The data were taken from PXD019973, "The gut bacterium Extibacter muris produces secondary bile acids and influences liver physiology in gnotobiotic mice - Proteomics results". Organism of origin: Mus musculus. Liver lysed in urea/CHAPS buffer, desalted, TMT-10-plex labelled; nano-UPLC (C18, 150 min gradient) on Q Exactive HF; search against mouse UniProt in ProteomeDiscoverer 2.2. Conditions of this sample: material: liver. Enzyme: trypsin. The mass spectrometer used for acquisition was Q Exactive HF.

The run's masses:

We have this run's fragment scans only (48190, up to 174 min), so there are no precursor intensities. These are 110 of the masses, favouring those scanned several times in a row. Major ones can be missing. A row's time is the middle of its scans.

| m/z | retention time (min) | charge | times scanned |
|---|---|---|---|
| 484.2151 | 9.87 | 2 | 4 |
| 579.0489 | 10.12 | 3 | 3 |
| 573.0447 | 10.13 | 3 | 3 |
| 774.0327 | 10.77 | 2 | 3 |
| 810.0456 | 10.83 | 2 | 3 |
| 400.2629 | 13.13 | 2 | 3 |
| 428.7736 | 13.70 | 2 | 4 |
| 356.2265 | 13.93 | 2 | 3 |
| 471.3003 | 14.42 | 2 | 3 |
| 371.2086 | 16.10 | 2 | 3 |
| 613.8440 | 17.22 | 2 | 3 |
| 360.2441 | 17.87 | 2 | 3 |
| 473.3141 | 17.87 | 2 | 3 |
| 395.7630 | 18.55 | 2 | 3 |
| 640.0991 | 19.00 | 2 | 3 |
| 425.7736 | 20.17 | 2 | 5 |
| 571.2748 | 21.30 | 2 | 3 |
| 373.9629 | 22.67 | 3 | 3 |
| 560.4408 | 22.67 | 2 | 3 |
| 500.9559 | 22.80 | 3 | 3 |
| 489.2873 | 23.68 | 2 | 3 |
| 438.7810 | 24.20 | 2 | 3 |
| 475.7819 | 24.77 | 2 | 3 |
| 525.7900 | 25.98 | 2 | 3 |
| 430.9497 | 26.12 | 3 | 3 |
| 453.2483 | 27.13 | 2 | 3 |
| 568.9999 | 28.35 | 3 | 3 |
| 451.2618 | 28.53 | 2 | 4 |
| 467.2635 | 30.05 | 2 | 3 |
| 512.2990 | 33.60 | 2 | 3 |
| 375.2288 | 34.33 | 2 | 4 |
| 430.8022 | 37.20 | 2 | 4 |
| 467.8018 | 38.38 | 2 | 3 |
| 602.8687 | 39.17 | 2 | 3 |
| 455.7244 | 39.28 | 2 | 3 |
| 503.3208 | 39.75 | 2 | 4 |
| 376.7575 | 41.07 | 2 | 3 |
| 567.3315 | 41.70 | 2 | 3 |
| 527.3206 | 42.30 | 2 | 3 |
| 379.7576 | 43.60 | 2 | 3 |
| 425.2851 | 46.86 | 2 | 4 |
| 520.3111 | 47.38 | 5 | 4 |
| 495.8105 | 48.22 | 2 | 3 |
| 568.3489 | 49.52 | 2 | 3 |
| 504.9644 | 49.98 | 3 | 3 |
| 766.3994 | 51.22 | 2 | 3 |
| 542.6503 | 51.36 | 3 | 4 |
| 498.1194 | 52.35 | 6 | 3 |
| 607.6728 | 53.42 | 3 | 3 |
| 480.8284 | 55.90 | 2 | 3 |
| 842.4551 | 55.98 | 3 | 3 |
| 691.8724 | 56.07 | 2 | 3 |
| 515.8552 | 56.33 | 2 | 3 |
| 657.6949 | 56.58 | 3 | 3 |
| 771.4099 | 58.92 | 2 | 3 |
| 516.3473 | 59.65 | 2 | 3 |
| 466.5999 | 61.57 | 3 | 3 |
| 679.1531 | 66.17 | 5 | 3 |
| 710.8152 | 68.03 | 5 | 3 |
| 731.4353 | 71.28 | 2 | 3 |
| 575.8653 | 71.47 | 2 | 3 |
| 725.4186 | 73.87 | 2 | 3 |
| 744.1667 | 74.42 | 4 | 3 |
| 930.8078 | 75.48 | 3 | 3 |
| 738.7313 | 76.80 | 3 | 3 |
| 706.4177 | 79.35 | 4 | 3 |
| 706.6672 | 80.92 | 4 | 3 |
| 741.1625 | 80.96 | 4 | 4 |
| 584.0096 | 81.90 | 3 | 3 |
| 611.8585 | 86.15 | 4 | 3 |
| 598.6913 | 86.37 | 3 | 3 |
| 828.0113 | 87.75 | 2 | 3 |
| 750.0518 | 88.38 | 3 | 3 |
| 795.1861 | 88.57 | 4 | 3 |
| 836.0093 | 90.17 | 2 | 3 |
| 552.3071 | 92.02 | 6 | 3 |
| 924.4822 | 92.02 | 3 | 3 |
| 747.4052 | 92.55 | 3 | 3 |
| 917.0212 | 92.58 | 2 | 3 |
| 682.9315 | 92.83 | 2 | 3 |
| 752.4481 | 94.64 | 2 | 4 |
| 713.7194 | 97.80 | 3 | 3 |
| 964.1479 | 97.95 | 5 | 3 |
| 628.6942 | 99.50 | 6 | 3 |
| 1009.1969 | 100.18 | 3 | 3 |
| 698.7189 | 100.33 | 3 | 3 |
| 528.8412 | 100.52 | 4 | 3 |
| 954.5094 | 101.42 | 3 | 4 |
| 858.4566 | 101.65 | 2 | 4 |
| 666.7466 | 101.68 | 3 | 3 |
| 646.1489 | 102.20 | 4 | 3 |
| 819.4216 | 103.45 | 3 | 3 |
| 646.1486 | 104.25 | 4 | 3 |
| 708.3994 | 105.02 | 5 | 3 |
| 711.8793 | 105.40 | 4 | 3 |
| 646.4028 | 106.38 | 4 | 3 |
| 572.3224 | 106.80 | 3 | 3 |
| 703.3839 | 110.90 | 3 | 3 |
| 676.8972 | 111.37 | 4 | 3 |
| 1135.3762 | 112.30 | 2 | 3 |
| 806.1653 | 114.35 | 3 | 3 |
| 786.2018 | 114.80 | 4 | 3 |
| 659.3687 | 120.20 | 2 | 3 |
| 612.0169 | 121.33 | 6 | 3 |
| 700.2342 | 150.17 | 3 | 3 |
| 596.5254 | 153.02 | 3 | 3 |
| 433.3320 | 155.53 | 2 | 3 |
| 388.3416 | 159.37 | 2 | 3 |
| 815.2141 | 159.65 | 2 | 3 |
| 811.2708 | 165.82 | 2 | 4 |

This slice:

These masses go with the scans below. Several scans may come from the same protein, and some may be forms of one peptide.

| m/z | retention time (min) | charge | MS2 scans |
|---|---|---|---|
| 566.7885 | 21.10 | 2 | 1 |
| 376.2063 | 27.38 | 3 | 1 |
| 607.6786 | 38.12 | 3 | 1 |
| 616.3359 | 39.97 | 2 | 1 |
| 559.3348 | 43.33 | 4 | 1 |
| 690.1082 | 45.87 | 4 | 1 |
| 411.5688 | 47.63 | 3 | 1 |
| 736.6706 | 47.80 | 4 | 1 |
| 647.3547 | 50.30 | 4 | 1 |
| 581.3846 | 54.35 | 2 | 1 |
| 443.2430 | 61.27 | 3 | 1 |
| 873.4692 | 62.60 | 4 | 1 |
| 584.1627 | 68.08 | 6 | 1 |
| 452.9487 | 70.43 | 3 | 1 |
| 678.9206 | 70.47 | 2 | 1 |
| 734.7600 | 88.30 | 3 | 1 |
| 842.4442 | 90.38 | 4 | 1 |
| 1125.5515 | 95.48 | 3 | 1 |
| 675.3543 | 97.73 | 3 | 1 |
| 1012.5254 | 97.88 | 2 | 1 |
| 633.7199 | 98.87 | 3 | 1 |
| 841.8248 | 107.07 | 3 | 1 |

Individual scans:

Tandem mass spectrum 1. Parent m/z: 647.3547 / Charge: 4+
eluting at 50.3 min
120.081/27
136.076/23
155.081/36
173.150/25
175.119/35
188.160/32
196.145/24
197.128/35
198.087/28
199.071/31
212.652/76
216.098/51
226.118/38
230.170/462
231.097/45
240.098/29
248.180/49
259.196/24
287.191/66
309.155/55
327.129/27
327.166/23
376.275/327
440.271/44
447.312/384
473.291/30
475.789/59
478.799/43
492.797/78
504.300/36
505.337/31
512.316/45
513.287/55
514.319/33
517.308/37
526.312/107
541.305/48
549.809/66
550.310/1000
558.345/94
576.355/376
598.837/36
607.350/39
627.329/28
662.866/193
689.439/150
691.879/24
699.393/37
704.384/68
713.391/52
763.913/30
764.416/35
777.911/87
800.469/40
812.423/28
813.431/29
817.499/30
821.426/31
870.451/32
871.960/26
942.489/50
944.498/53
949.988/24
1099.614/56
Best match: [TMT6plex]-GPENK[TMT6plex]DPQTESQQLEAK[TMT6plex]
Match probability: 99%
Source protein: BAG family molecular chaperone regulator 3 (Bag3, Q9JLV1)
Peak assignments: {"550.31": "b(6)²⁺", "230.17": "intact tag", "447.31": "y(2)", "576.36": "y(3)", "376.28": "y(1)", "662.87": "b(8)²⁺", "689.44": "y(4)", "558.35": "y(3)-H2O", "777.91": "b(10)²⁺", "492.80": "b(5)²⁺", "704.38": "b(9)-H2O²⁺", "287.19": "b(1)", "1099.61": "b(6)", "513.29": "b(3)", "309.16": "int PQT-H2O", "713.39": "b(9)²⁺", "216.10": "int SQ", "541.31": "b(6)-H2O²⁺", "231.10": "int TE", "800.47": "y(5)-NH3", "226.12": "int PQ", "598.84": "b(7)²⁺", "821.43": "b(11)²⁺", "817.50": "y(5)", "473.29": "int K[TMT6plex]D", "813.43": "int PENK[TMT6plex]D", "198.09": "int SQ-H2O", "812.42": "b(11)-H2O²⁺", "627.33": "b(4)", "259.20": "a(1)", "327.17": "int PQT"}

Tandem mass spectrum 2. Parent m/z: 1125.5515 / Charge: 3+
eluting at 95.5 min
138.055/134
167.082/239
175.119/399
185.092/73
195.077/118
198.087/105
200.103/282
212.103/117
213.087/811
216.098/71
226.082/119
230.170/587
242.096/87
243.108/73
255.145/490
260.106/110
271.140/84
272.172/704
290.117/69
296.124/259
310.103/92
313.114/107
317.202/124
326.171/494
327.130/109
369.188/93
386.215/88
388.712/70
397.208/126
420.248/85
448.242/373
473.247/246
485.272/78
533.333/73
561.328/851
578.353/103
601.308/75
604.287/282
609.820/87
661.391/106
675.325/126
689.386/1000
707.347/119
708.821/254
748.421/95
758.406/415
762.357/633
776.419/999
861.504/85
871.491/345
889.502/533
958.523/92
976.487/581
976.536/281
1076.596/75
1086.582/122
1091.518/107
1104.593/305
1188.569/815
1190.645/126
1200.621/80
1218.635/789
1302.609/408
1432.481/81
Best match: [TMT6plex]-SMLQSLSQNPDLAAQMQNPDTLSAMSNPR
Match probability: 99%
Source protein: a variant or close relative of Ubiquilin-1 (Ubqln1, Q8R317)
Peak assignments: {"689.39": "b(4)", "776.42": "b(5)", "561.33": "b(3)", "1188.57": "y(11)", "213.09": "int PD", "1218.64": "b(9)", "272.17": "y(2)", "762.36": "y(7)", "230.17": "intact tag", "976.49": "y(9)", "889.50": "b(6)", "326.17": "int PDL", "255.15": "y(2)-NH3", "758.41": "b(5)-H2O", "1302.61": "y(12)", "175.12": "y(1)", "448.24": "b(2)", "871.49": "b(6)-H2O", "1104.59": "b(8)", "200.10": "int AQ", "604.29": "y(5)", "976.54": "b(7)", "473.25": "y(4)", "675.33": "y(6)", "1190.65": "a(9)", "397.21": "int PDLA", "317.20": "b(1)", "1086.58": "b(8)-H2O", "212.10": "int NP", "260.11": "int QM", "327.13": "int NPD", "1091.52": "y(10)", "661.39": "a(4)", "198.09": "int QS-H2O", "748.42": "a(5)", "369.19": "y(3)-NH3", "958.52": "b(7)-H2O", "386.22": "y(3)", "861.50": "a(6)", "420.25": "a(2)", "271.14": "int AAQ", "1200.62": "b(9)-H2O", "1076.60": "a(8)", "185.09": "int PD-CO", "243.11": "int QN", "533.33": "a(3)", "216.10": "int QS", "290.12": "int SAM"}

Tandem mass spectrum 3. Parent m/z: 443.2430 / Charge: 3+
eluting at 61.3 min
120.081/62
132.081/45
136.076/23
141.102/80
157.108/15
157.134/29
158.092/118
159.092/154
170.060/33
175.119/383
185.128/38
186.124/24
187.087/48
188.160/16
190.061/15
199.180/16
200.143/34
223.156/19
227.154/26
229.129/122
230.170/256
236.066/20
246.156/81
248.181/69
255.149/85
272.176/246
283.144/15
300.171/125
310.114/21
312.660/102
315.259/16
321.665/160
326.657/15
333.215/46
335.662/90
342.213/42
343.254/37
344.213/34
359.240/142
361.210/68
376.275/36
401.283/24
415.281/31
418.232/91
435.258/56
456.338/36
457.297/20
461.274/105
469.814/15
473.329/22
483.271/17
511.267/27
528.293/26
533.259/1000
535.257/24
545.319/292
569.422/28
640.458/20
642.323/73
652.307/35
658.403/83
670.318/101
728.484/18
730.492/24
Best match: [TMT6plex]-MGDHLWIAR
Match probability: 99%
Source protein: Glutamine synthetase (Glul, P15105)
Peak assignments: {"533.26": "b(3)", "175.12": "y(1)", "545.32": "y(4)", "230.17": "intact tag", "272.18": "int LW-CO", "159.09": "Imm-W", "359.24": "y(3)", "300.17": "int LW", "229.13": "y(2)-NH3", "158.09": "y(1)-NH3", "670.32": "b(4)", "418.23": "b(2)", "335.66": "b(4)²⁺", "658.40": "y(5)", "246.16": "y(2)", "642.32": "a(4)", "361.21": "b(1)", "333.22": "a(1)", "342.21": "y(3)-NH3", "185.13": "int IA", "652.31": "b(4)-H2O", "157.13": "int IA-CO", "528.29": "y(4)-NH3", "310.11": "int GDH", "157.11": "y(1)-H2O", "326.66": "b(4)-H2O²⁺"}

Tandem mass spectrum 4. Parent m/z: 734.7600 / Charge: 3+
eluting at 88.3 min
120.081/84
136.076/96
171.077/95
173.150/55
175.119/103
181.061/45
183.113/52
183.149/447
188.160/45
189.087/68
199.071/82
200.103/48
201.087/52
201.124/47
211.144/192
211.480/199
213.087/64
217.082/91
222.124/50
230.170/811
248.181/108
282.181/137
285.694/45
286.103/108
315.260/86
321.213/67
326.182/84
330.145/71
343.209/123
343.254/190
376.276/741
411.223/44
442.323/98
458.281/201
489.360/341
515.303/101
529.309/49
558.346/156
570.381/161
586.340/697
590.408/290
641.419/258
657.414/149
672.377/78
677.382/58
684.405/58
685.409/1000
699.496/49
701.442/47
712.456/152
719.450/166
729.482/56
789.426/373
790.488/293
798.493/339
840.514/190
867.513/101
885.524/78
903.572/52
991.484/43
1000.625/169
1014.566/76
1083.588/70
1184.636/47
Best match: [TMT6plex]-IDGAVISESTPIAETIK[TMT6plex]
Match probability: 99%
Source protein: Lamina-associated polypeptide 2, isoforms beta/delta/epsilon/gamma (Tmpo, Q61029)
Peak assignments: {"685.41": "b(5)", "230.17": "intact tag", "376.28": "y(1)", "586.34": "b(4)", "183.15": "int PI-CO", "489.36": "y(2)", "798.49": "b(6)", "790.49": "y(5)", "590.41": "y(3)", "458.28": "b(2)", "211.14": "int PI", "343.25": "b(1)", "1000.63": "y(7)", "719.45": "y(4)", "558.35": "a(4)", "657.41": "a(5)", "282.18": "int PIA", "867.51": "b(7)-H2O", "515.30": "b(3)", "171.08": "int ST-H2O", "217.08": "int SE", "315.26": "a(1)", "199.07": "int SE-H2O", "885.52": "b(7)", "1014.57": "b(8)", "1083.59": "b(9)-H2O", "189.09": "int ST", "903.57": "y(6)", "183.11": "int IS-H2O", "201.09": "int AE", "1184.64": "b(10)-H2O", "201.12": "int IS", "701.44": "y(4)-H2O", "411.22": "int PIAE"}
Probable co-eluting peptide: [TMT6plex]-LVQAAQMLQSDPYSVPAR [z=3] - y(1) 175.12, y(3) 343.21, b(2) 442.32, y(5) 529.31, b(3) 570.38, b(4) 641.42, b(5) 712.46, y(7) 789.43, b(6) 840.51, y(9) 991.48

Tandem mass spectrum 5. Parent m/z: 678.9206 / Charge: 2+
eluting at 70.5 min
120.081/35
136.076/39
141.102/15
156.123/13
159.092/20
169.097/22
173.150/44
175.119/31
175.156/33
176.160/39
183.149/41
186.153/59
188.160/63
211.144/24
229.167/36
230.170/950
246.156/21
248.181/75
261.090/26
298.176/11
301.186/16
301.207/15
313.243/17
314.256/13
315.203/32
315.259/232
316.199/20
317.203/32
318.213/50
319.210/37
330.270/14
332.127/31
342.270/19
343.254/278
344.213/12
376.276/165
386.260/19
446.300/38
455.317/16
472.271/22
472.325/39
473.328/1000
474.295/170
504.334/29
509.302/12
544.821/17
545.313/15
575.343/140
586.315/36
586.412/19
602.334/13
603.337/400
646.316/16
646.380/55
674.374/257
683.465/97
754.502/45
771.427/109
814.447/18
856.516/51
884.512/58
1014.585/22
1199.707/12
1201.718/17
Best match: [TMT6plex]-IMEAPIPK[TMT6plex]
Match probability: 99%
Source protein: High mobility group nucleosome-binding domain-containing protein 5 (Hmgn5, Q9JL35)
Peak assignments: {"473.33": "y(2)", "230.17": "intact tag", "603.34": "b(3)", "343.25": "b(1)", "674.37": "b(4)", "315.26": "a(1)", "474.30": "b(2)", "376.28": "y(1)", "575.34": "a(3)", "771.43": "b(5)", "683.47": "y(4)", "884.51": "b(6)", "646.38": "a(4)", "856.52": "a(6)", "754.50": "y(5)", "183.15": "int PI-CO", "446.30": "a(2)", "332.13": "int MEA", "261.09": "int ME", "211.14": "int PI", "169.10": "int AP", "1014.59": "y(7)", "586.41": "y(3)", "455.32": "y(2)-H2O", "141.10": "int AP-CO"}

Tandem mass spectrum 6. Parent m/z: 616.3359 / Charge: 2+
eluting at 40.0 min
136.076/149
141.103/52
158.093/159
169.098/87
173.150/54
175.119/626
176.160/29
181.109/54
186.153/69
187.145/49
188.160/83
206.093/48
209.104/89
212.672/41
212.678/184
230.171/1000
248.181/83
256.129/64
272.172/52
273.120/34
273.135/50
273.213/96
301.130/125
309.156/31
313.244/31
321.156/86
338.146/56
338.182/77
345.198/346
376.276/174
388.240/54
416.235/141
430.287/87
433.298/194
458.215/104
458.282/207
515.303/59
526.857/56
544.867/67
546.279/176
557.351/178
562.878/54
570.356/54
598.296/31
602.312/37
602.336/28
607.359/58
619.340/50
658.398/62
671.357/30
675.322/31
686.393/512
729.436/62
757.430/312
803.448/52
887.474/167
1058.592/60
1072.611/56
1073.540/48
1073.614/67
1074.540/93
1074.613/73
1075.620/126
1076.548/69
Best match: [TMT6plex]-DIVEAHYR
Match probability: 99%
Source protein: Glutamine synthetase (Glul, P15105)
Peak assignments: {"230.17": "intact tag", "175.12": "y(1)", "686.39": "b(4)", "345.20": "b(1)", "757.43": "b(5)", "458.28": "b(2)", "557.35": "b(3)", "546.28": "y(4)", "887.47": "y(7)", "158.09": "y(1)-NH3", "136.08": "Imm-Y", "301.13": "int HY", "458.22": "y(3)-NH3", "209.10": "int AH", "430.29": "a(2)", "321.16": "y(2)-NH3", "338.18": "y(2)", "658.40": "a(4)", "729.44": "a(5)", "338.15": "int EAH", "181.11": "int AH-CO", "273.14": "int HY-CO", "675.32": "y(5)"}

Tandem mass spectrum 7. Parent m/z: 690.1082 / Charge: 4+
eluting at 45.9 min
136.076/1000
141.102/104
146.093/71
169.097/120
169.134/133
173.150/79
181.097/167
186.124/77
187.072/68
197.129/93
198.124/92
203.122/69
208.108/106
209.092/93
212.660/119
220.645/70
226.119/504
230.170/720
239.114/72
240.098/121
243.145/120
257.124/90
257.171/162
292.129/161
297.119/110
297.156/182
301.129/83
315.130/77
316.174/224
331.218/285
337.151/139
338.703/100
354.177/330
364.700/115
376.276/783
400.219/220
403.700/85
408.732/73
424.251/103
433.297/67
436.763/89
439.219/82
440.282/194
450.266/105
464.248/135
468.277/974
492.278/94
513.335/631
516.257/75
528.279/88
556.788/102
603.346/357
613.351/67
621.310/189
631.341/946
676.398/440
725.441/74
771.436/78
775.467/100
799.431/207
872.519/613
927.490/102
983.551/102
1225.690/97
Best match: [TMT6plex]-THYPAQQGEYQPQQPVYHK[TMT6plex]
Match probability: 99%
Source protein: BAG family molecular chaperone regulator 3 (Bag3, Q9JLV1)
Peak assignments: {"136.08": "Imm-Y", "468.28": "b(2)", "631.34": "b(3)", "376.28": "y(1)", "230.17": "intact tag", "513.34": "y(2)", "872.52": "y(5)", "226.12": "int QP", "676.40": "y(3)", "603.35": "a(3)", "354.18": "int QPQ", "331.22": "b(1)", "316.17": "b(3)²⁺", "400.22": "b(5)²⁺", "799.43": "b(5)", "440.28": "a(2)", "621.31": "b(9)²⁺", "297.16": "int PAQ", "257.17": "y(2)²⁺", "292.13": "int YQ", "464.25": "b(6)²⁺", "169.13": "int PV-CO", "169.10": "int PA", "364.70": "b(4)²⁺", "297.12": "int QGE-H2O", "450.27": "b(2)-H2O", "141.10": "int PA-CO", "983.55": "y(6)-NH3", "927.49": "b(6)", "556.79": "b(8)²⁺", "338.70": "y(3)²⁺", "775.47": "y(4)", "1225.69": "y(8)", "492.28": "y(6)-NH3²⁺", "197.13": "int PV", "198.12": "int QP-CO", "257.12": "int QQ", "436.76": "y(5)²⁺", "528.28": "b(7)²⁺", "301.13": "int HY", "771.44": "a(5)", "315.13": "int QGE", "187.07": "int GE", "613.35": "y(8)²⁺"}

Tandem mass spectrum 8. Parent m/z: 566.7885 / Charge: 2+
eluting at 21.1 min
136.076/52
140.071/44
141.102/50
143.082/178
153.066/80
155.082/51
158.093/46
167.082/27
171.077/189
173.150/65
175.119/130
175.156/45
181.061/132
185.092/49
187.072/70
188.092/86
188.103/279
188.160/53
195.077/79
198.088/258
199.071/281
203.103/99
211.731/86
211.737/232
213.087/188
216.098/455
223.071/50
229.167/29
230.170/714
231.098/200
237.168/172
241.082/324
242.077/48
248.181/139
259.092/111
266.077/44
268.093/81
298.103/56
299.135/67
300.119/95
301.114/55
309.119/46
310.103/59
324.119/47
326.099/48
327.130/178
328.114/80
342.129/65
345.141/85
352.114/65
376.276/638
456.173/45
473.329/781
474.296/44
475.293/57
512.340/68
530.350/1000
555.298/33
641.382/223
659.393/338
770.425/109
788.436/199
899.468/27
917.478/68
Best match: NTEEEGPK[TMT6plex]
Match probability: 99%
Source protein: Bcl-2-associated transcription factor 1 (Bclaf1, Q8K019)
Peak assignments: {"530.35": "y(3)", "473.33": "y(2)", "230.17": "intact tag", "376.28": "y(1)", "216.10": "b(2)", "659.39": "y(4)", "241.08": "int EE-H2O", "199.07": "b(2)-NH3", "188.10": "a(2)", "198.09": "b(2)-H2O", "641.38": "y(4)-H2O", "231.10": "int TE", "788.44": "y(5)", "213.09": "int TE-H2O", "327.13": "b(3)-H2O", "259.09": "int EE", "770.43": "y(5)-H2O", "203.10": "int TE-CO", "345.14": "b(3)", "328.11": "b(3)-NH3", "187.07": "int EG", "917.48": "y(6)", "512.34": "y(3)-H2O", "155.08": "int GP", "456.17": "b(4)-H2O", "899.47": "y(6)-H2O"}

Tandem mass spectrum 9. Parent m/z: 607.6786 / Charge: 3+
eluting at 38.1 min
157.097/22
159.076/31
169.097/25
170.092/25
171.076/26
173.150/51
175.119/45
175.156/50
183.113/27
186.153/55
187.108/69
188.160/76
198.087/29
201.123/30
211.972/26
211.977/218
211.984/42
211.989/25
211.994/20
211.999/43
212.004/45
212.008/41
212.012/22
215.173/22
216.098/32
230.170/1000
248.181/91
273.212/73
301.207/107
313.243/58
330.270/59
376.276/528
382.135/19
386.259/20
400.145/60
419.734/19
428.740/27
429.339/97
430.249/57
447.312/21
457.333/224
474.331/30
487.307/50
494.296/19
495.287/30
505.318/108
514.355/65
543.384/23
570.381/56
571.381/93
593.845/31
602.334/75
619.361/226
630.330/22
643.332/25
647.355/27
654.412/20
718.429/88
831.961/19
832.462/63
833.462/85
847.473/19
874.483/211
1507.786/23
Best match: [TMT6plex]-AEAEK[TMT6plex]AEQ[Deamidated]EK[TMT6plex]
Match probability: 60%
Not ruled out: [TMT6plex]-AEAEK[TMT6plex]AEQEK[TMT6plex] as its M+1 isotope (prob. 30%)
The extra dalton could be deamidation or an isotope peak.
Source protein: WASH complex subunit 2 (Washc2, Q6PGL7)
Peak assignments, taking the likeliest candidate: {"230.17": "intact tag", "376.28": "y(1)", "505.32": "y(2)", "301.21": "b(1)", "602.33": "a(4)", "273.21": "a(1)", "430.25": "b(2)", "487.31": "y(2)-H2O", "630.33": "b(4)", "494.30": "b(5)²⁺"}

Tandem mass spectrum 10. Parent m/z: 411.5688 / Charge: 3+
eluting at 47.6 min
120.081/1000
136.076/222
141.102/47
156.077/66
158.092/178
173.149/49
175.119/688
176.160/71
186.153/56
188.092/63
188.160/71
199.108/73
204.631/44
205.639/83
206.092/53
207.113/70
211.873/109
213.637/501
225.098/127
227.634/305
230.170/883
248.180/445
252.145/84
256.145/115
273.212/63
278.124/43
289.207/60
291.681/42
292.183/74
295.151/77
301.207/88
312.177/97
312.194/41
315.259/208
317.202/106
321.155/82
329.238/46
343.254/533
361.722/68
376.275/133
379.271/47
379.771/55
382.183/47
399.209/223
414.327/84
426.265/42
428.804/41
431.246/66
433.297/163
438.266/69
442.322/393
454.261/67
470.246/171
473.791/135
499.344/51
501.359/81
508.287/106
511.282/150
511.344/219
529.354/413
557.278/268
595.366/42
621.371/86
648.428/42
Best match: [TMT6plex]-LVSFSASHR
Match probability: 99%
Source protein: 6-pyruvoyl tetrahydrobiopterin synthase (Pts, Q9R1Z7)
Peak assignments: {"120.08": "Imm-F", "230.17": "intact tag", "175.12": "y(1)", "343.25": "b(1)", "529.35": "b(3)", "442.32": "b(2)", "557.28": "y(5)", "399.21": "y(3)", "511.34": "b(3)-H2O", "315.26": "a(1)", "158.09": "y(1)-NH3", "470.25": "y(4)", "225.10": "int SH", "312.18": "y(2)", "414.33": "a(2)", "501.36": "a(3)", "295.15": "y(2)-NH3", "382.18": "y(3)-NH3"}

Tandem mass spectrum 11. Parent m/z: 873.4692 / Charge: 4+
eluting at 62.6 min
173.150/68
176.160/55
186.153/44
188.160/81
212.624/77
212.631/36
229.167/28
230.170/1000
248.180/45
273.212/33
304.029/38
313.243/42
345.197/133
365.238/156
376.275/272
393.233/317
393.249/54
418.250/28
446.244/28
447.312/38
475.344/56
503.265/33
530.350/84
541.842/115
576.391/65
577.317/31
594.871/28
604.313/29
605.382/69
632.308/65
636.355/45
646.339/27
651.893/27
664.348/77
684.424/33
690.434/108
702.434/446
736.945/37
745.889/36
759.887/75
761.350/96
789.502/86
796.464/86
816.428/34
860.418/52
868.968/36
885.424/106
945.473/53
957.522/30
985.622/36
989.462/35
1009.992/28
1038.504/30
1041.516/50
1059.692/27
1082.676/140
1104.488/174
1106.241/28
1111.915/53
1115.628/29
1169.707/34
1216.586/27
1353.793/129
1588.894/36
Best match: [TMT6plex]-DTGEEVEDGK[TMT6plex]IEEEGLNEK[TMT6plex]PGTAK[TMT6plex]
Match probability: 99%
Source protein: High mobility group nucleosome-binding domain-containing protein 5 (Hmgn5, Q9JL35)
Peak assignments: {"230.17": "intact tag", "702.43": "y(5)", "376.28": "y(1)", "1104.49": "b(8)", "345.20": "b(1)", "761.35": "b(5)", "796.46": "y(16)³⁺", "530.35": "y(6)²⁺", "759.89": "b(10)²⁺", "605.38": "y(4)", "632.31": "b(4)", "945.47": "b(13)²⁺", "860.42": "b(6)", "447.31": "y(2)", "736.95": "y(10)²⁺", "868.97": "parent-H2O⁴⁺", "989.46": "b(7)", "816.43": "b(11)²⁺", "684.42": "y(5)-H2O", "503.27": "b(3)", "1038.50": "b(15)²⁺", "604.31": "a(4)", "446.24": "b(2)", "418.25": "a(2)", "1009.99": "b(14)²⁺", "594.87": "y(7)²⁺", "1059.69": "y(6)", "651.89": "y(8)²⁺", "1216.59": "b(18)²⁺"}

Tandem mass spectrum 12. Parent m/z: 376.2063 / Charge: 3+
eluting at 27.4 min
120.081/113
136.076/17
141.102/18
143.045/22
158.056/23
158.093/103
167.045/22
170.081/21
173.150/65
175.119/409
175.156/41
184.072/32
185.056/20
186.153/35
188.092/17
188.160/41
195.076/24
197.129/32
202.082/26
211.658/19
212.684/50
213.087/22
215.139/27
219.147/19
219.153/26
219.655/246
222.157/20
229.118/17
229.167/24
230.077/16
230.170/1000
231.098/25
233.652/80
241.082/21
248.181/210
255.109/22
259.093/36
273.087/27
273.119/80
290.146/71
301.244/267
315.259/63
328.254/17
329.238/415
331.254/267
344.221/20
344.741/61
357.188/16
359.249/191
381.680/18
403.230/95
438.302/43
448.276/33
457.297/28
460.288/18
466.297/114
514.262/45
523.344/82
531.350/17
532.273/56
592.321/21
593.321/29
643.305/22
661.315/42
Best match: [TMT6plex]-VHEEIDR
Match probability: 98%
Source protein: Cytochrome P450 2A12 (Cyp2a12, P56593) (or a close relative)
Peak assignments: {"230.17": "intact tag", "329.24": "b(1)", "175.12": "y(1)", "301.24": "a(1)", "466.30": "b(2)", "158.09": "y(1)-NH3", "403.23": "y(3)", "233.65": "b(2)²⁺", "273.12": "y(2)-NH3", "290.15": "y(2)", "532.27": "y(4)", "514.26": "y(4)-H2O", "438.30": "a(2)", "661.32": "y(5)", "643.31": "y(5)-H2O"}

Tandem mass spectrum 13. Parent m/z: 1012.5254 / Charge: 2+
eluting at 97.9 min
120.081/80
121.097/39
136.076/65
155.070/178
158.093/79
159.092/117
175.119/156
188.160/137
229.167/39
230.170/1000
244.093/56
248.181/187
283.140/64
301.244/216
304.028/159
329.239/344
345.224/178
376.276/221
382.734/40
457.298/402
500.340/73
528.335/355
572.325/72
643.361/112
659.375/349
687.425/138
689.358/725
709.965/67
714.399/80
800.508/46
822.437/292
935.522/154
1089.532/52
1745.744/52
Best match: [TMT6plex]-VQAMYIWVDGTGEGLR
Match probability: 99%
Source protein: Glutamine synthetase (Glul, P15105)
Peak assignments: {"230.17": "intact tag", "689.36": "y(7)", "457.30": "b(2)", "528.34": "b(3)", "659.38": "b(4)", "329.24": "b(1)", "822.44": "b(5)", "301.24": "a(1)", "345.22": "y(3)", "175.12": "y(1)", "935.52": "b(6)", "159.09": "Imm-W", "158.09": "y(1)-NH3", "500.34": "a(3)", "136.08": "Imm-Y", "244.09": "int GEG", "1089.53": "y(10)"}

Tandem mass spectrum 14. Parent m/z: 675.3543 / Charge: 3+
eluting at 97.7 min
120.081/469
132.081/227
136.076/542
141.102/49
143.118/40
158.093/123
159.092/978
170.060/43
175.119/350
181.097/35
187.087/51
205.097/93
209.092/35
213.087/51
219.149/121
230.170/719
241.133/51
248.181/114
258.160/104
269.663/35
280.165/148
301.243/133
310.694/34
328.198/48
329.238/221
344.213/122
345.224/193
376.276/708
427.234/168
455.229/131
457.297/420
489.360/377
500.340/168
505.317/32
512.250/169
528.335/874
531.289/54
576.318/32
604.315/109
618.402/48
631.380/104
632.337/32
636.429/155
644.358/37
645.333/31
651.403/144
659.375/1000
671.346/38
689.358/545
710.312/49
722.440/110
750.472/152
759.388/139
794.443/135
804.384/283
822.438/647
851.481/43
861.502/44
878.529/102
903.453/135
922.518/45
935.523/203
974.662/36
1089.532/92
Same neutral mass as scan 13, in a different charge state and at about the same time. Recurring here: scan 13's b(3), b(4), b(5), b(6), y(1), y(3), y(7) and y(10).
Best match: [TMT6plex]-VQAMYIWVDGTGEGLR
Match probability: 99%
Source protein: Glutamine synthetase (Glul, P15105)
Peak assignments: {"659.38": "b(4)", "159.09": "Imm-W", "528.34": "b(3)", "230.17": "intact tag", "822.44": "b(5)", "689.36": "y(7)", "136.08": "Imm-Y", "457.30": "b(2)", "175.12": "y(1)", "804.38": "y(8)", "329.24": "b(1)", "935.52": "b(6)", "345.22": "y(3)", "500.34": "a(3)", "903.45": "y(9)", "794.44": "a(5)", "301.24": "a(1)", "158.09": "y(1)-NH3", "631.38": "a(4)", "1089.53": "y(10)", "531.29": "y(5)", "328.20": "y(3)-NH3", "671.35": "y(7)-H2O", "632.34": "y(6)"}

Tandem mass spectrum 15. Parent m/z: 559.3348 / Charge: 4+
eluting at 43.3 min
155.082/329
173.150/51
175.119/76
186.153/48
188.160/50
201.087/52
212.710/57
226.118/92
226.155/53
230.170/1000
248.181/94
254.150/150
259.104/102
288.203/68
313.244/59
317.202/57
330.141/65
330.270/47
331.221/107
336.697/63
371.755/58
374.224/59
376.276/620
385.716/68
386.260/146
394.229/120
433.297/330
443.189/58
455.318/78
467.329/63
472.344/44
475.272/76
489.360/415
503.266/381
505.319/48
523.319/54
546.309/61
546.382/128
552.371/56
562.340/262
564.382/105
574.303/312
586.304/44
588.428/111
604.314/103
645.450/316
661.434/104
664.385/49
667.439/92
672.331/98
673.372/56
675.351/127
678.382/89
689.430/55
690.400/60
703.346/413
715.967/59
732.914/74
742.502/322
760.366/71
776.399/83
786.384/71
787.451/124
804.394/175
Best match: [TMT6plex]-SGEAETPPK[TMT6plex]HPGVLK[TMT6plex]
Match probability: 99%
Source protein: BAG family molecular chaperone regulator 3 (Bag3, Q9JLV1)
Peak assignments: {"230.17": "intact tag", "376.28": "y(1)", "489.36": "y(2)", "703.35": "b(5)", "503.27": "b(3)", "155.08": "int PG", "742.50": "y(5)", "645.45": "y(4)", "574.30": "b(4)", "804.39": "b(6)", "254.15": "int PGV", "675.35": "a(5)", "588.43": "y(3)", "667.44": "y(8)²⁺", "678.38": "b(9)²⁺", "776.40": "a(6)", "455.32": "int PK[TMT6plex]", "475.27": "a(3)", "786.38": "b(6)-H2O", "546.31": "a(4)", "715.97": "y(9)²⁺", "374.22": "b(2)", "371.76": "y(5)²⁺", "317.20": "b(1)", "552.37": "int PPK[TMT6plex]", "689.43": "int PPK[TMT6plex]H", "201.09": "int EA"}

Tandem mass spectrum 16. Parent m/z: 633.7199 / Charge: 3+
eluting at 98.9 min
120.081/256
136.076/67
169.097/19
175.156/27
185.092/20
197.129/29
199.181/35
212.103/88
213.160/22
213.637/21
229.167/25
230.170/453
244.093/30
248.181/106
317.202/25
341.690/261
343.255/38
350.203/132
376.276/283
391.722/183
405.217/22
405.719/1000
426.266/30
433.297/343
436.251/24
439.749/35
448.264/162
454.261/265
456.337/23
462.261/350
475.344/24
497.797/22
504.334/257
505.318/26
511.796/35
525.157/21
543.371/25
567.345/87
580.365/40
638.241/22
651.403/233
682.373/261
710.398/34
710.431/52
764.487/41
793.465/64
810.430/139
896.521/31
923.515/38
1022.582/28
Best match: [TMT6plex]-SHIDQLVLIFAGK[TMT6plex]
Match probability: 99%
Source protein: Ubiquilin-1 (Ubqln1, Q8R317)
Peak assignments: {"405.72": "b(5)²⁺", "230.17": "intact tag", "462.26": "b(6)²⁺", "433.30": "y(2)", "376.28": "y(1)", "454.26": "b(2)", "341.69": "b(4)²⁺", "682.37": "b(4)", "504.33": "y(3)", "120.08": "Imm-F", "651.40": "y(4)", "810.43": "b(5)", "567.35": "b(3)", "764.49": "y(5)", "923.52": "b(6)", "511.80": "b(7)²⁺", "426.27": "a(2)", "244.09": "int DQ", "1022.58": "b(7)", "317.20": "b(1)", "436.25": "b(2)-H2O", "213.16": "int LV"}

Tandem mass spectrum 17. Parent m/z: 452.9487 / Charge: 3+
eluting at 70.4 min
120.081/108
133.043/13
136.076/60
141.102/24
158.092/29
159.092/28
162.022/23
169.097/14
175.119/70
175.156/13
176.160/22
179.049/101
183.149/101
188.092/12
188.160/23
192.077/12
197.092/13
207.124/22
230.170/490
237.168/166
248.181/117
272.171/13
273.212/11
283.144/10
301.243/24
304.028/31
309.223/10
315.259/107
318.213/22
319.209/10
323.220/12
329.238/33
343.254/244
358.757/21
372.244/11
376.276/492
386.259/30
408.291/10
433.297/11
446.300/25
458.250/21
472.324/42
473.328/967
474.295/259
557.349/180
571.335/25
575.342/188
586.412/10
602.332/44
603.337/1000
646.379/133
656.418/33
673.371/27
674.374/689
Same neutral mass as scan 5, at another charge and at about the same time. Recurring here: scan 5's b(1), b(2), b(3), b(4), y(1), y(2) and y(3).
Best match: [TMT6plex]-IMEAPIPK[TMT6plex]
Match probability: 99%
Source protein: High mobility group nucleosome-binding domain-containing protein 5 (Hmgn5, Q9JL35)
Peak assignments: {"603.34": "b(3)", "473.33": "y(2)", "674.37": "b(4)", "376.28": "y(1)", "230.17": "intact tag", "474.30": "b(2)", "343.25": "b(1)", "575.34": "a(3)", "237.17": "y(2)²⁺", "646.38": "a(4)", "315.26": "a(1)", "446.30": "a(2)", "141.10": "int AP-CO", "169.10": "int AP", "586.41": "y(3)"}

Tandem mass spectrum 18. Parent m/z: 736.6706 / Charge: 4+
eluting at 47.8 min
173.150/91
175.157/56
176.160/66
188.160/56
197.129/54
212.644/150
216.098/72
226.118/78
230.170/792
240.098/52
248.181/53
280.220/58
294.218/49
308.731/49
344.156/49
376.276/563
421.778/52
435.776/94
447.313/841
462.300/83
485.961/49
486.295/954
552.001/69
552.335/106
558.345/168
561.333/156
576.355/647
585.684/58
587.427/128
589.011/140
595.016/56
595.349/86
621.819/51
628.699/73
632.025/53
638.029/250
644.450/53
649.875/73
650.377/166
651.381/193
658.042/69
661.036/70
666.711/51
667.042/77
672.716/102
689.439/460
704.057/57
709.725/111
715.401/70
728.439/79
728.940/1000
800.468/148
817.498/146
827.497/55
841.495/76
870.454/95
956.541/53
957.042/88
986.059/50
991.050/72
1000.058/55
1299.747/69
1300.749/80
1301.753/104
Against scan 1, this peptide measures about 357.26 Da heavier. The peaks in common include scan 1's y(1), y(2), y(3), y(4) and y(5). Shifted by that mass, divided by the ion's charge: that scan's b(1) to 644.45 (b(2) here), b(6)²⁺ to 728.94 (b(7)²⁺ here), b(8)²⁺ to 841.50 (b(9)²⁺ here), b(10)²⁺ to 956.54 (b(11)²⁺ here), b(11)²⁺ to 1000.06 (b(12)²⁺ here).
Best match: [TMT6plex]-K[TMT6plex]GPENK[TMT6plex]DPQTESQQLEAK[TMT6plex]
Match probability: 99%
Source protein: BAG family molecular chaperone regulator 3 (Bag3, Q9JLV1)
Peak assignments: {"728.94": "b(7)²⁺", "486.30": "b(7)³⁺", "447.31": "y(2)", "230.17": "intact tag", "576.36": "y(3)", "376.28": "y(1)", "689.44": "y(4)", "638.03": "b(11)³⁺", "558.35": "y(3)-H2O", "561.33": "b(9)³⁺", "800.47": "y(5)-NH3", "817.50": "y(5)", "587.43": "b(1)", "709.73": "b(13)³⁺", "435.78": "b(4)²⁺", "957.04": "b(11)²⁺ iso1", "595.35": "b(10)³⁺ iso1", "226.12": "int PQ", "667.04": "b(12)³⁺", "841.50": "b(9)²⁺", "216.10": "int SQ", "991.05": "b(12)-H2O²⁺", "595.02": "b(10)³⁺", "1000.06": "b(12)²⁺", "644.45": "b(2)", "956.54": "b(11)²⁺", "294.22": "b(1)²⁺", "344.16": "int SQQ"}

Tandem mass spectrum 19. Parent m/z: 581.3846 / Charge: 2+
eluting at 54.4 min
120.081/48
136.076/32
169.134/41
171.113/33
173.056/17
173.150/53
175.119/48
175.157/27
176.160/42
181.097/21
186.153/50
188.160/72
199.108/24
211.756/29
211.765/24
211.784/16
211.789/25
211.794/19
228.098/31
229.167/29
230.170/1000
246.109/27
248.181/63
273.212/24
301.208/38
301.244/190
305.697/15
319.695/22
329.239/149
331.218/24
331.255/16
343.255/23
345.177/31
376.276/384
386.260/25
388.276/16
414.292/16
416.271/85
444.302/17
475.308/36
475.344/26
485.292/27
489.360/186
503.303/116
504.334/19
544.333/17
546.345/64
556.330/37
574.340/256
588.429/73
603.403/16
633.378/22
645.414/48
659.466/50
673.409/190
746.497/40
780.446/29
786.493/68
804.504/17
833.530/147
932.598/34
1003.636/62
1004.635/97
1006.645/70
Best match: [TMT6plex]-VSSAVLK[TMT6plex]
Match probability: 99%
Source protein: NADH dehydrogenase [ubiquinone] 1 alpha subcomplex subunit 8 (Ndufa8, Q9DCJ5)
Peak assignments: {"230.17": "intact tag", "376.28": "y(1)", "574.34": "b(4)", "673.41": "b(5)", "301.24": "a(1)", "489.36": "y(2)", "329.24": "b(1)", "833.53": "y(6)", "503.30": "b(3)", "416.27": "b(2)", "588.43": "y(3)", "786.49": "b(6)", "546.35": "a(4)", "659.47": "y(4)", "645.41": "a(5)", "746.50": "y(5)", "556.33": "b(4)-H2O", "475.31": "a(3)", "171.11": "int AV", "345.18": "int SSAV", "228.10": "int SSA-H2O", "246.11": "int SSA", "485.29": "b(3)-H2O", "388.28": "a(2)"}

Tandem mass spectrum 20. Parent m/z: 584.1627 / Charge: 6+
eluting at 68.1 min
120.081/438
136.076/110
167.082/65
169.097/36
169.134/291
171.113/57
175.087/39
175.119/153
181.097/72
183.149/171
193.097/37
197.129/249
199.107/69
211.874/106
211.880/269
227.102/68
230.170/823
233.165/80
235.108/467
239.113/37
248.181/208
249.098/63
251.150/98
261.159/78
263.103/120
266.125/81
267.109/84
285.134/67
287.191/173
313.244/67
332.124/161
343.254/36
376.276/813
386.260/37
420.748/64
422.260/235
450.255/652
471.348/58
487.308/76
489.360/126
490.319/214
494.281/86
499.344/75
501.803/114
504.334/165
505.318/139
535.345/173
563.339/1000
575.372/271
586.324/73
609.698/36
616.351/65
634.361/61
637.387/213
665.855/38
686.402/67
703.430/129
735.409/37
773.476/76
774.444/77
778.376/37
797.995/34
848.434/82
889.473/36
Best match: [TMT6plex]-GYIPIPVIHEQNITRPAAQPSFHQAQK[TMT6plex] as its M+1 isotope
Match probability: 85%
Source protein: BAG family molecular chaperone regulator 3 (Bag3, Q9JLV1)
Peak assignments: {"563.34": "b(3)", "230.17": "intact tag", "376.28": "y(1)", "450.26": "b(2)", "235.11": "int SF", "120.08": "Imm-F", "169.13": "int PV-CO", "575.37": "y(3)", "197.13": "int PV", "422.26": "a(2)", "287.19": "b(1)", "535.35": "a(3)", "504.33": "y(2)", "703.43": "y(4)", "136.08": "Imm-Y", "251.15": "int IH", "494.28": "y(6)²⁺", "267.11": "int HE", "266.13": "int HQ", "487.31": "y(2)-NH3", "773.48": "b(5)", "586.32": "y(8)²⁺", "285.13": "int FH", "686.40": "y(4)-NH3", "420.75": "y(5)²⁺", "249.10": "int HE-H2O", "239.11": "int HE-CO", "169.10": "int PA"}

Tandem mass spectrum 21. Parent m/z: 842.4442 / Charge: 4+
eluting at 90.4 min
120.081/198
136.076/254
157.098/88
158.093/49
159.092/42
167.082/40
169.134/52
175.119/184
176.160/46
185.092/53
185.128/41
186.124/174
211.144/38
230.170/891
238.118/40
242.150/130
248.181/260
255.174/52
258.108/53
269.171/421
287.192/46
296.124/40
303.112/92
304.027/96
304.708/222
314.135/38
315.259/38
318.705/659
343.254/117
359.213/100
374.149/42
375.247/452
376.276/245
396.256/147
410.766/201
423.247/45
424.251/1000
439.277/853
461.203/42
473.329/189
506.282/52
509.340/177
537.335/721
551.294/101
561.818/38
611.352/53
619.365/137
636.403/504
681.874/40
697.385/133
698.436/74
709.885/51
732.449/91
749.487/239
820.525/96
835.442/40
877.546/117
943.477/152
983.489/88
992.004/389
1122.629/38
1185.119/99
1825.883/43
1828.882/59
Best match: [TMT6plex]-GHIVLAGMNVYPSEFENIK[TMT6plex]EEYNVR
Match probability: 99%
Source protein: Protein disulfide-isomerase A5 (Pdia5, Q921X9)
Peak assignments: {"424.25": "b(2)", "230.17": "intact tag", "439.28": "b(7)²⁺", "537.34": "b(3)", "318.71": "b(4)²⁺", "636.40": "b(4)", "375.25": "b(5)²⁺", "269.17": "b(3)²⁺", "992.00": "y(14)²⁺", "136.08": "Imm-Y", "749.49": "b(5)", "410.77": "b(6)²⁺", "120.08": "Imm-F", "175.12": "y(1)", "509.34": "a(3)", "943.48": "y(13)²⁺", "396.26": "a(2)", "697.39": "y(9)²⁺", "242.15": "int LAG", "877.55": "b(7)", "551.29": "y(4)", "820.53": "b(6)", "303.11": "int GMN", "157.10": "int PS-CO", "983.49": "y(14)-NH3²⁺", "611.35": "b(10)²⁺", "185.09": "int PS", "158.09": "y(1)-NH3", "287.19": "b(1)", "374.15": "int AGMN", "461.20": "int PSEF", "185.13": "int LA", "167.08": "int PS-H2O", "835.44": "y(11)²⁺", "296.12": "int PSE-H2O", "561.82": "b(9)²⁺", "314.14": "int PSE", "1122.63": "b(9)"}

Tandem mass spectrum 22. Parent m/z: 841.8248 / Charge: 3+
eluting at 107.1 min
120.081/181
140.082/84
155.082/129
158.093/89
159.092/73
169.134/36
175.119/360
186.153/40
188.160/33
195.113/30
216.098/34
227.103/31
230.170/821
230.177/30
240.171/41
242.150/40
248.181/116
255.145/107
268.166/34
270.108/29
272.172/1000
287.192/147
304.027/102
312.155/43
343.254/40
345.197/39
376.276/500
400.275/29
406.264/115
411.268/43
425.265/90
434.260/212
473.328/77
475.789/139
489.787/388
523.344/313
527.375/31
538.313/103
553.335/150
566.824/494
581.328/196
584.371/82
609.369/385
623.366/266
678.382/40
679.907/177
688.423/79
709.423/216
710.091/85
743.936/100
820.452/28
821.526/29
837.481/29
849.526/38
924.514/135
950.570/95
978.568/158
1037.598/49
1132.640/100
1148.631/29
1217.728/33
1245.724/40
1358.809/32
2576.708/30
Best match: [TMT6plex]-DK[TMT6plex]FEPGILQLSQWFK[TMT6plex]
Match probability: 99%
Source protein: Prostaglandin reductase 2 (Ptgr2, Q8VDQ1)
Peak assignments: {"230.17": "intact tag", "376.28": "y(1)", "566.82": "b(6)²⁺", "489.79": "b(4)²⁺", "523.34": "y(2)", "623.37": "b(7)²⁺", "709.42": "y(3)", "120.08": "Imm-F", "679.91": "b(8)²⁺", "978.57": "b(4)", "924.51": "y(5)", "155.08": "int PG", "538.31": "b(5)²⁺", "1132.64": "b(6)", "743.94": "b(9)²⁺", "950.57": "a(4)", "425.27": "b(3)²⁺", "159.09": "Imm-W", "1037.60": "y(6)", "242.15": "int LQ", "1245.72": "b(7)", "345.20": "b(1)", "849.53": "b(3)", "268.17": "int PGI", "216.10": "int SQ", "1217.73": "a(7)", "1358.81": "b(8)", "227.10": "int EP", "1148.63": "y(7)-NH3", "821.53": "a(3)", "837.48": "y(4)", "820.45": "y(4)-NH3"}

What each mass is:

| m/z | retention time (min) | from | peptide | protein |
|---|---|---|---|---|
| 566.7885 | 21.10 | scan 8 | NTEEEGPK[TMT6plex] | Bclaf1 |
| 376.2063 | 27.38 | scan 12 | [TMT6plex]-VHEEIDR | Cyp2a12 (or a close relative) |
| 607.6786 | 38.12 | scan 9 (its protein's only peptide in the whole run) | [TMT6plex]-AEAEK[TMT6plex]AEQ[Deamidated]EK[TMT6plex] (uncertain) | Washc2 (rests on one peptide) |
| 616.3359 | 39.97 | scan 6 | [TMT6plex]-DIVEAHYR | Glul |
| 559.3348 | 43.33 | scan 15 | [TMT6plex]-SGEAETPPK[TMT6plex]HPGVLK[TMT6plex] | Bag3 |
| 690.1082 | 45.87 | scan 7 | [TMT6plex]-THYPAQQGEYQPQQPVYHK[TMT6plex] | Bag3 |
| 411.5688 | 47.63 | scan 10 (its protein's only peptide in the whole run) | [TMT6plex]-LVSFSASHR | Pts (rests on one peptide) |
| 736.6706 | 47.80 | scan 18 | [TMT6plex]-K[TMT6plex]GPENK[TMT6plex]DPQTESQQLEAK[TMT6plex] | Bag3 |
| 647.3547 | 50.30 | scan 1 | [TMT6plex]-GPENK[TMT6plex]DPQTESQQLEAK[TMT6plex] | Bag3 |
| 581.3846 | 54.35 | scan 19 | [TMT6plex]-VSSAVLK[TMT6plex] | Ndufa8 |
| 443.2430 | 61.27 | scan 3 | [TMT6plex]-MGDHLWIAR | Glul |
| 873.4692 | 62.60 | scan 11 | [TMT6plex]-DTGEEVEDGK[TMT6plex]IEEEGLNEK[TMT6plex]PGTAK[TMT6plex] | Hmgn5 |
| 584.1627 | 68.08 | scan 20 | [TMT6plex]-GYIPIPVIHEQNITRPAAQPSFHQAQK[TMT6plex] as its M+1 isotope | Bag3 |
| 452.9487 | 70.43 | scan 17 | [TMT6plex]-IMEAPIPK[TMT6plex] | Hmgn5 |
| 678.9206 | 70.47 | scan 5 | [TMT6plex]-IMEAPIPK[TMT6plex] | Hmgn5 |
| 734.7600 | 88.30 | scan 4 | [TMT6plex]-IDGAVISESTPIAETIK[TMT6plex] | Tmpo |
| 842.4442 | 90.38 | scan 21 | [TMT6plex]-GHIVLAGMNVYPSEFENIK[TMT6plex]EEYNVR | Pdia5 |
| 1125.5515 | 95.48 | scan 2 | [TMT6plex]-SMLQSLSQNPDLAAQMQNPDTLSAMSNPR | a variant or close relative of Ubqln1 |
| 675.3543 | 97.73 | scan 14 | [TMT6plex]-VQAMYIWVDGTGEGLR | Glul |
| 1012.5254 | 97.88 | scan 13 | [TMT6plex]-VQAMYIWVDGTGEGLR | Glul |
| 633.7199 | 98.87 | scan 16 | [TMT6plex]-SHIDQLVLIFAGK[TMT6plex] | Ubqln1 |
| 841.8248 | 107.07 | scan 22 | [TMT6plex]-DK[TMT6plex]FEPGILQLSQWFK[TMT6plex] | Ptgr2 |

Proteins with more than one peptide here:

- Scans 1, 7, 15, 18 and 20: 5 peptides of BAG family molecular chaperone regulator 3 (Bag3, Q9JLV1). These scans cover residues 210-255, 415-429 and 540-557 of its 577 residues.
- Scans 2 and 16: 2 peptides of Ubiquilin-1 (Ubqln1, Q8R317) or of its close relatives.
- Scans 3, 6, 13 and 14: 3 peptides of Glutamine synthetase (Glul, P15105). These scans cover residues 26-41, 174-181 and 214-222 of its 373 residues.
- Scans 5, 11 and 17: 2 peptides of High mobility group nucleosome-binding domain-containing protein 5 (Hmgn5, Q9JL35). These scans cover residues 84-91 and 143-166 of its 406 residues.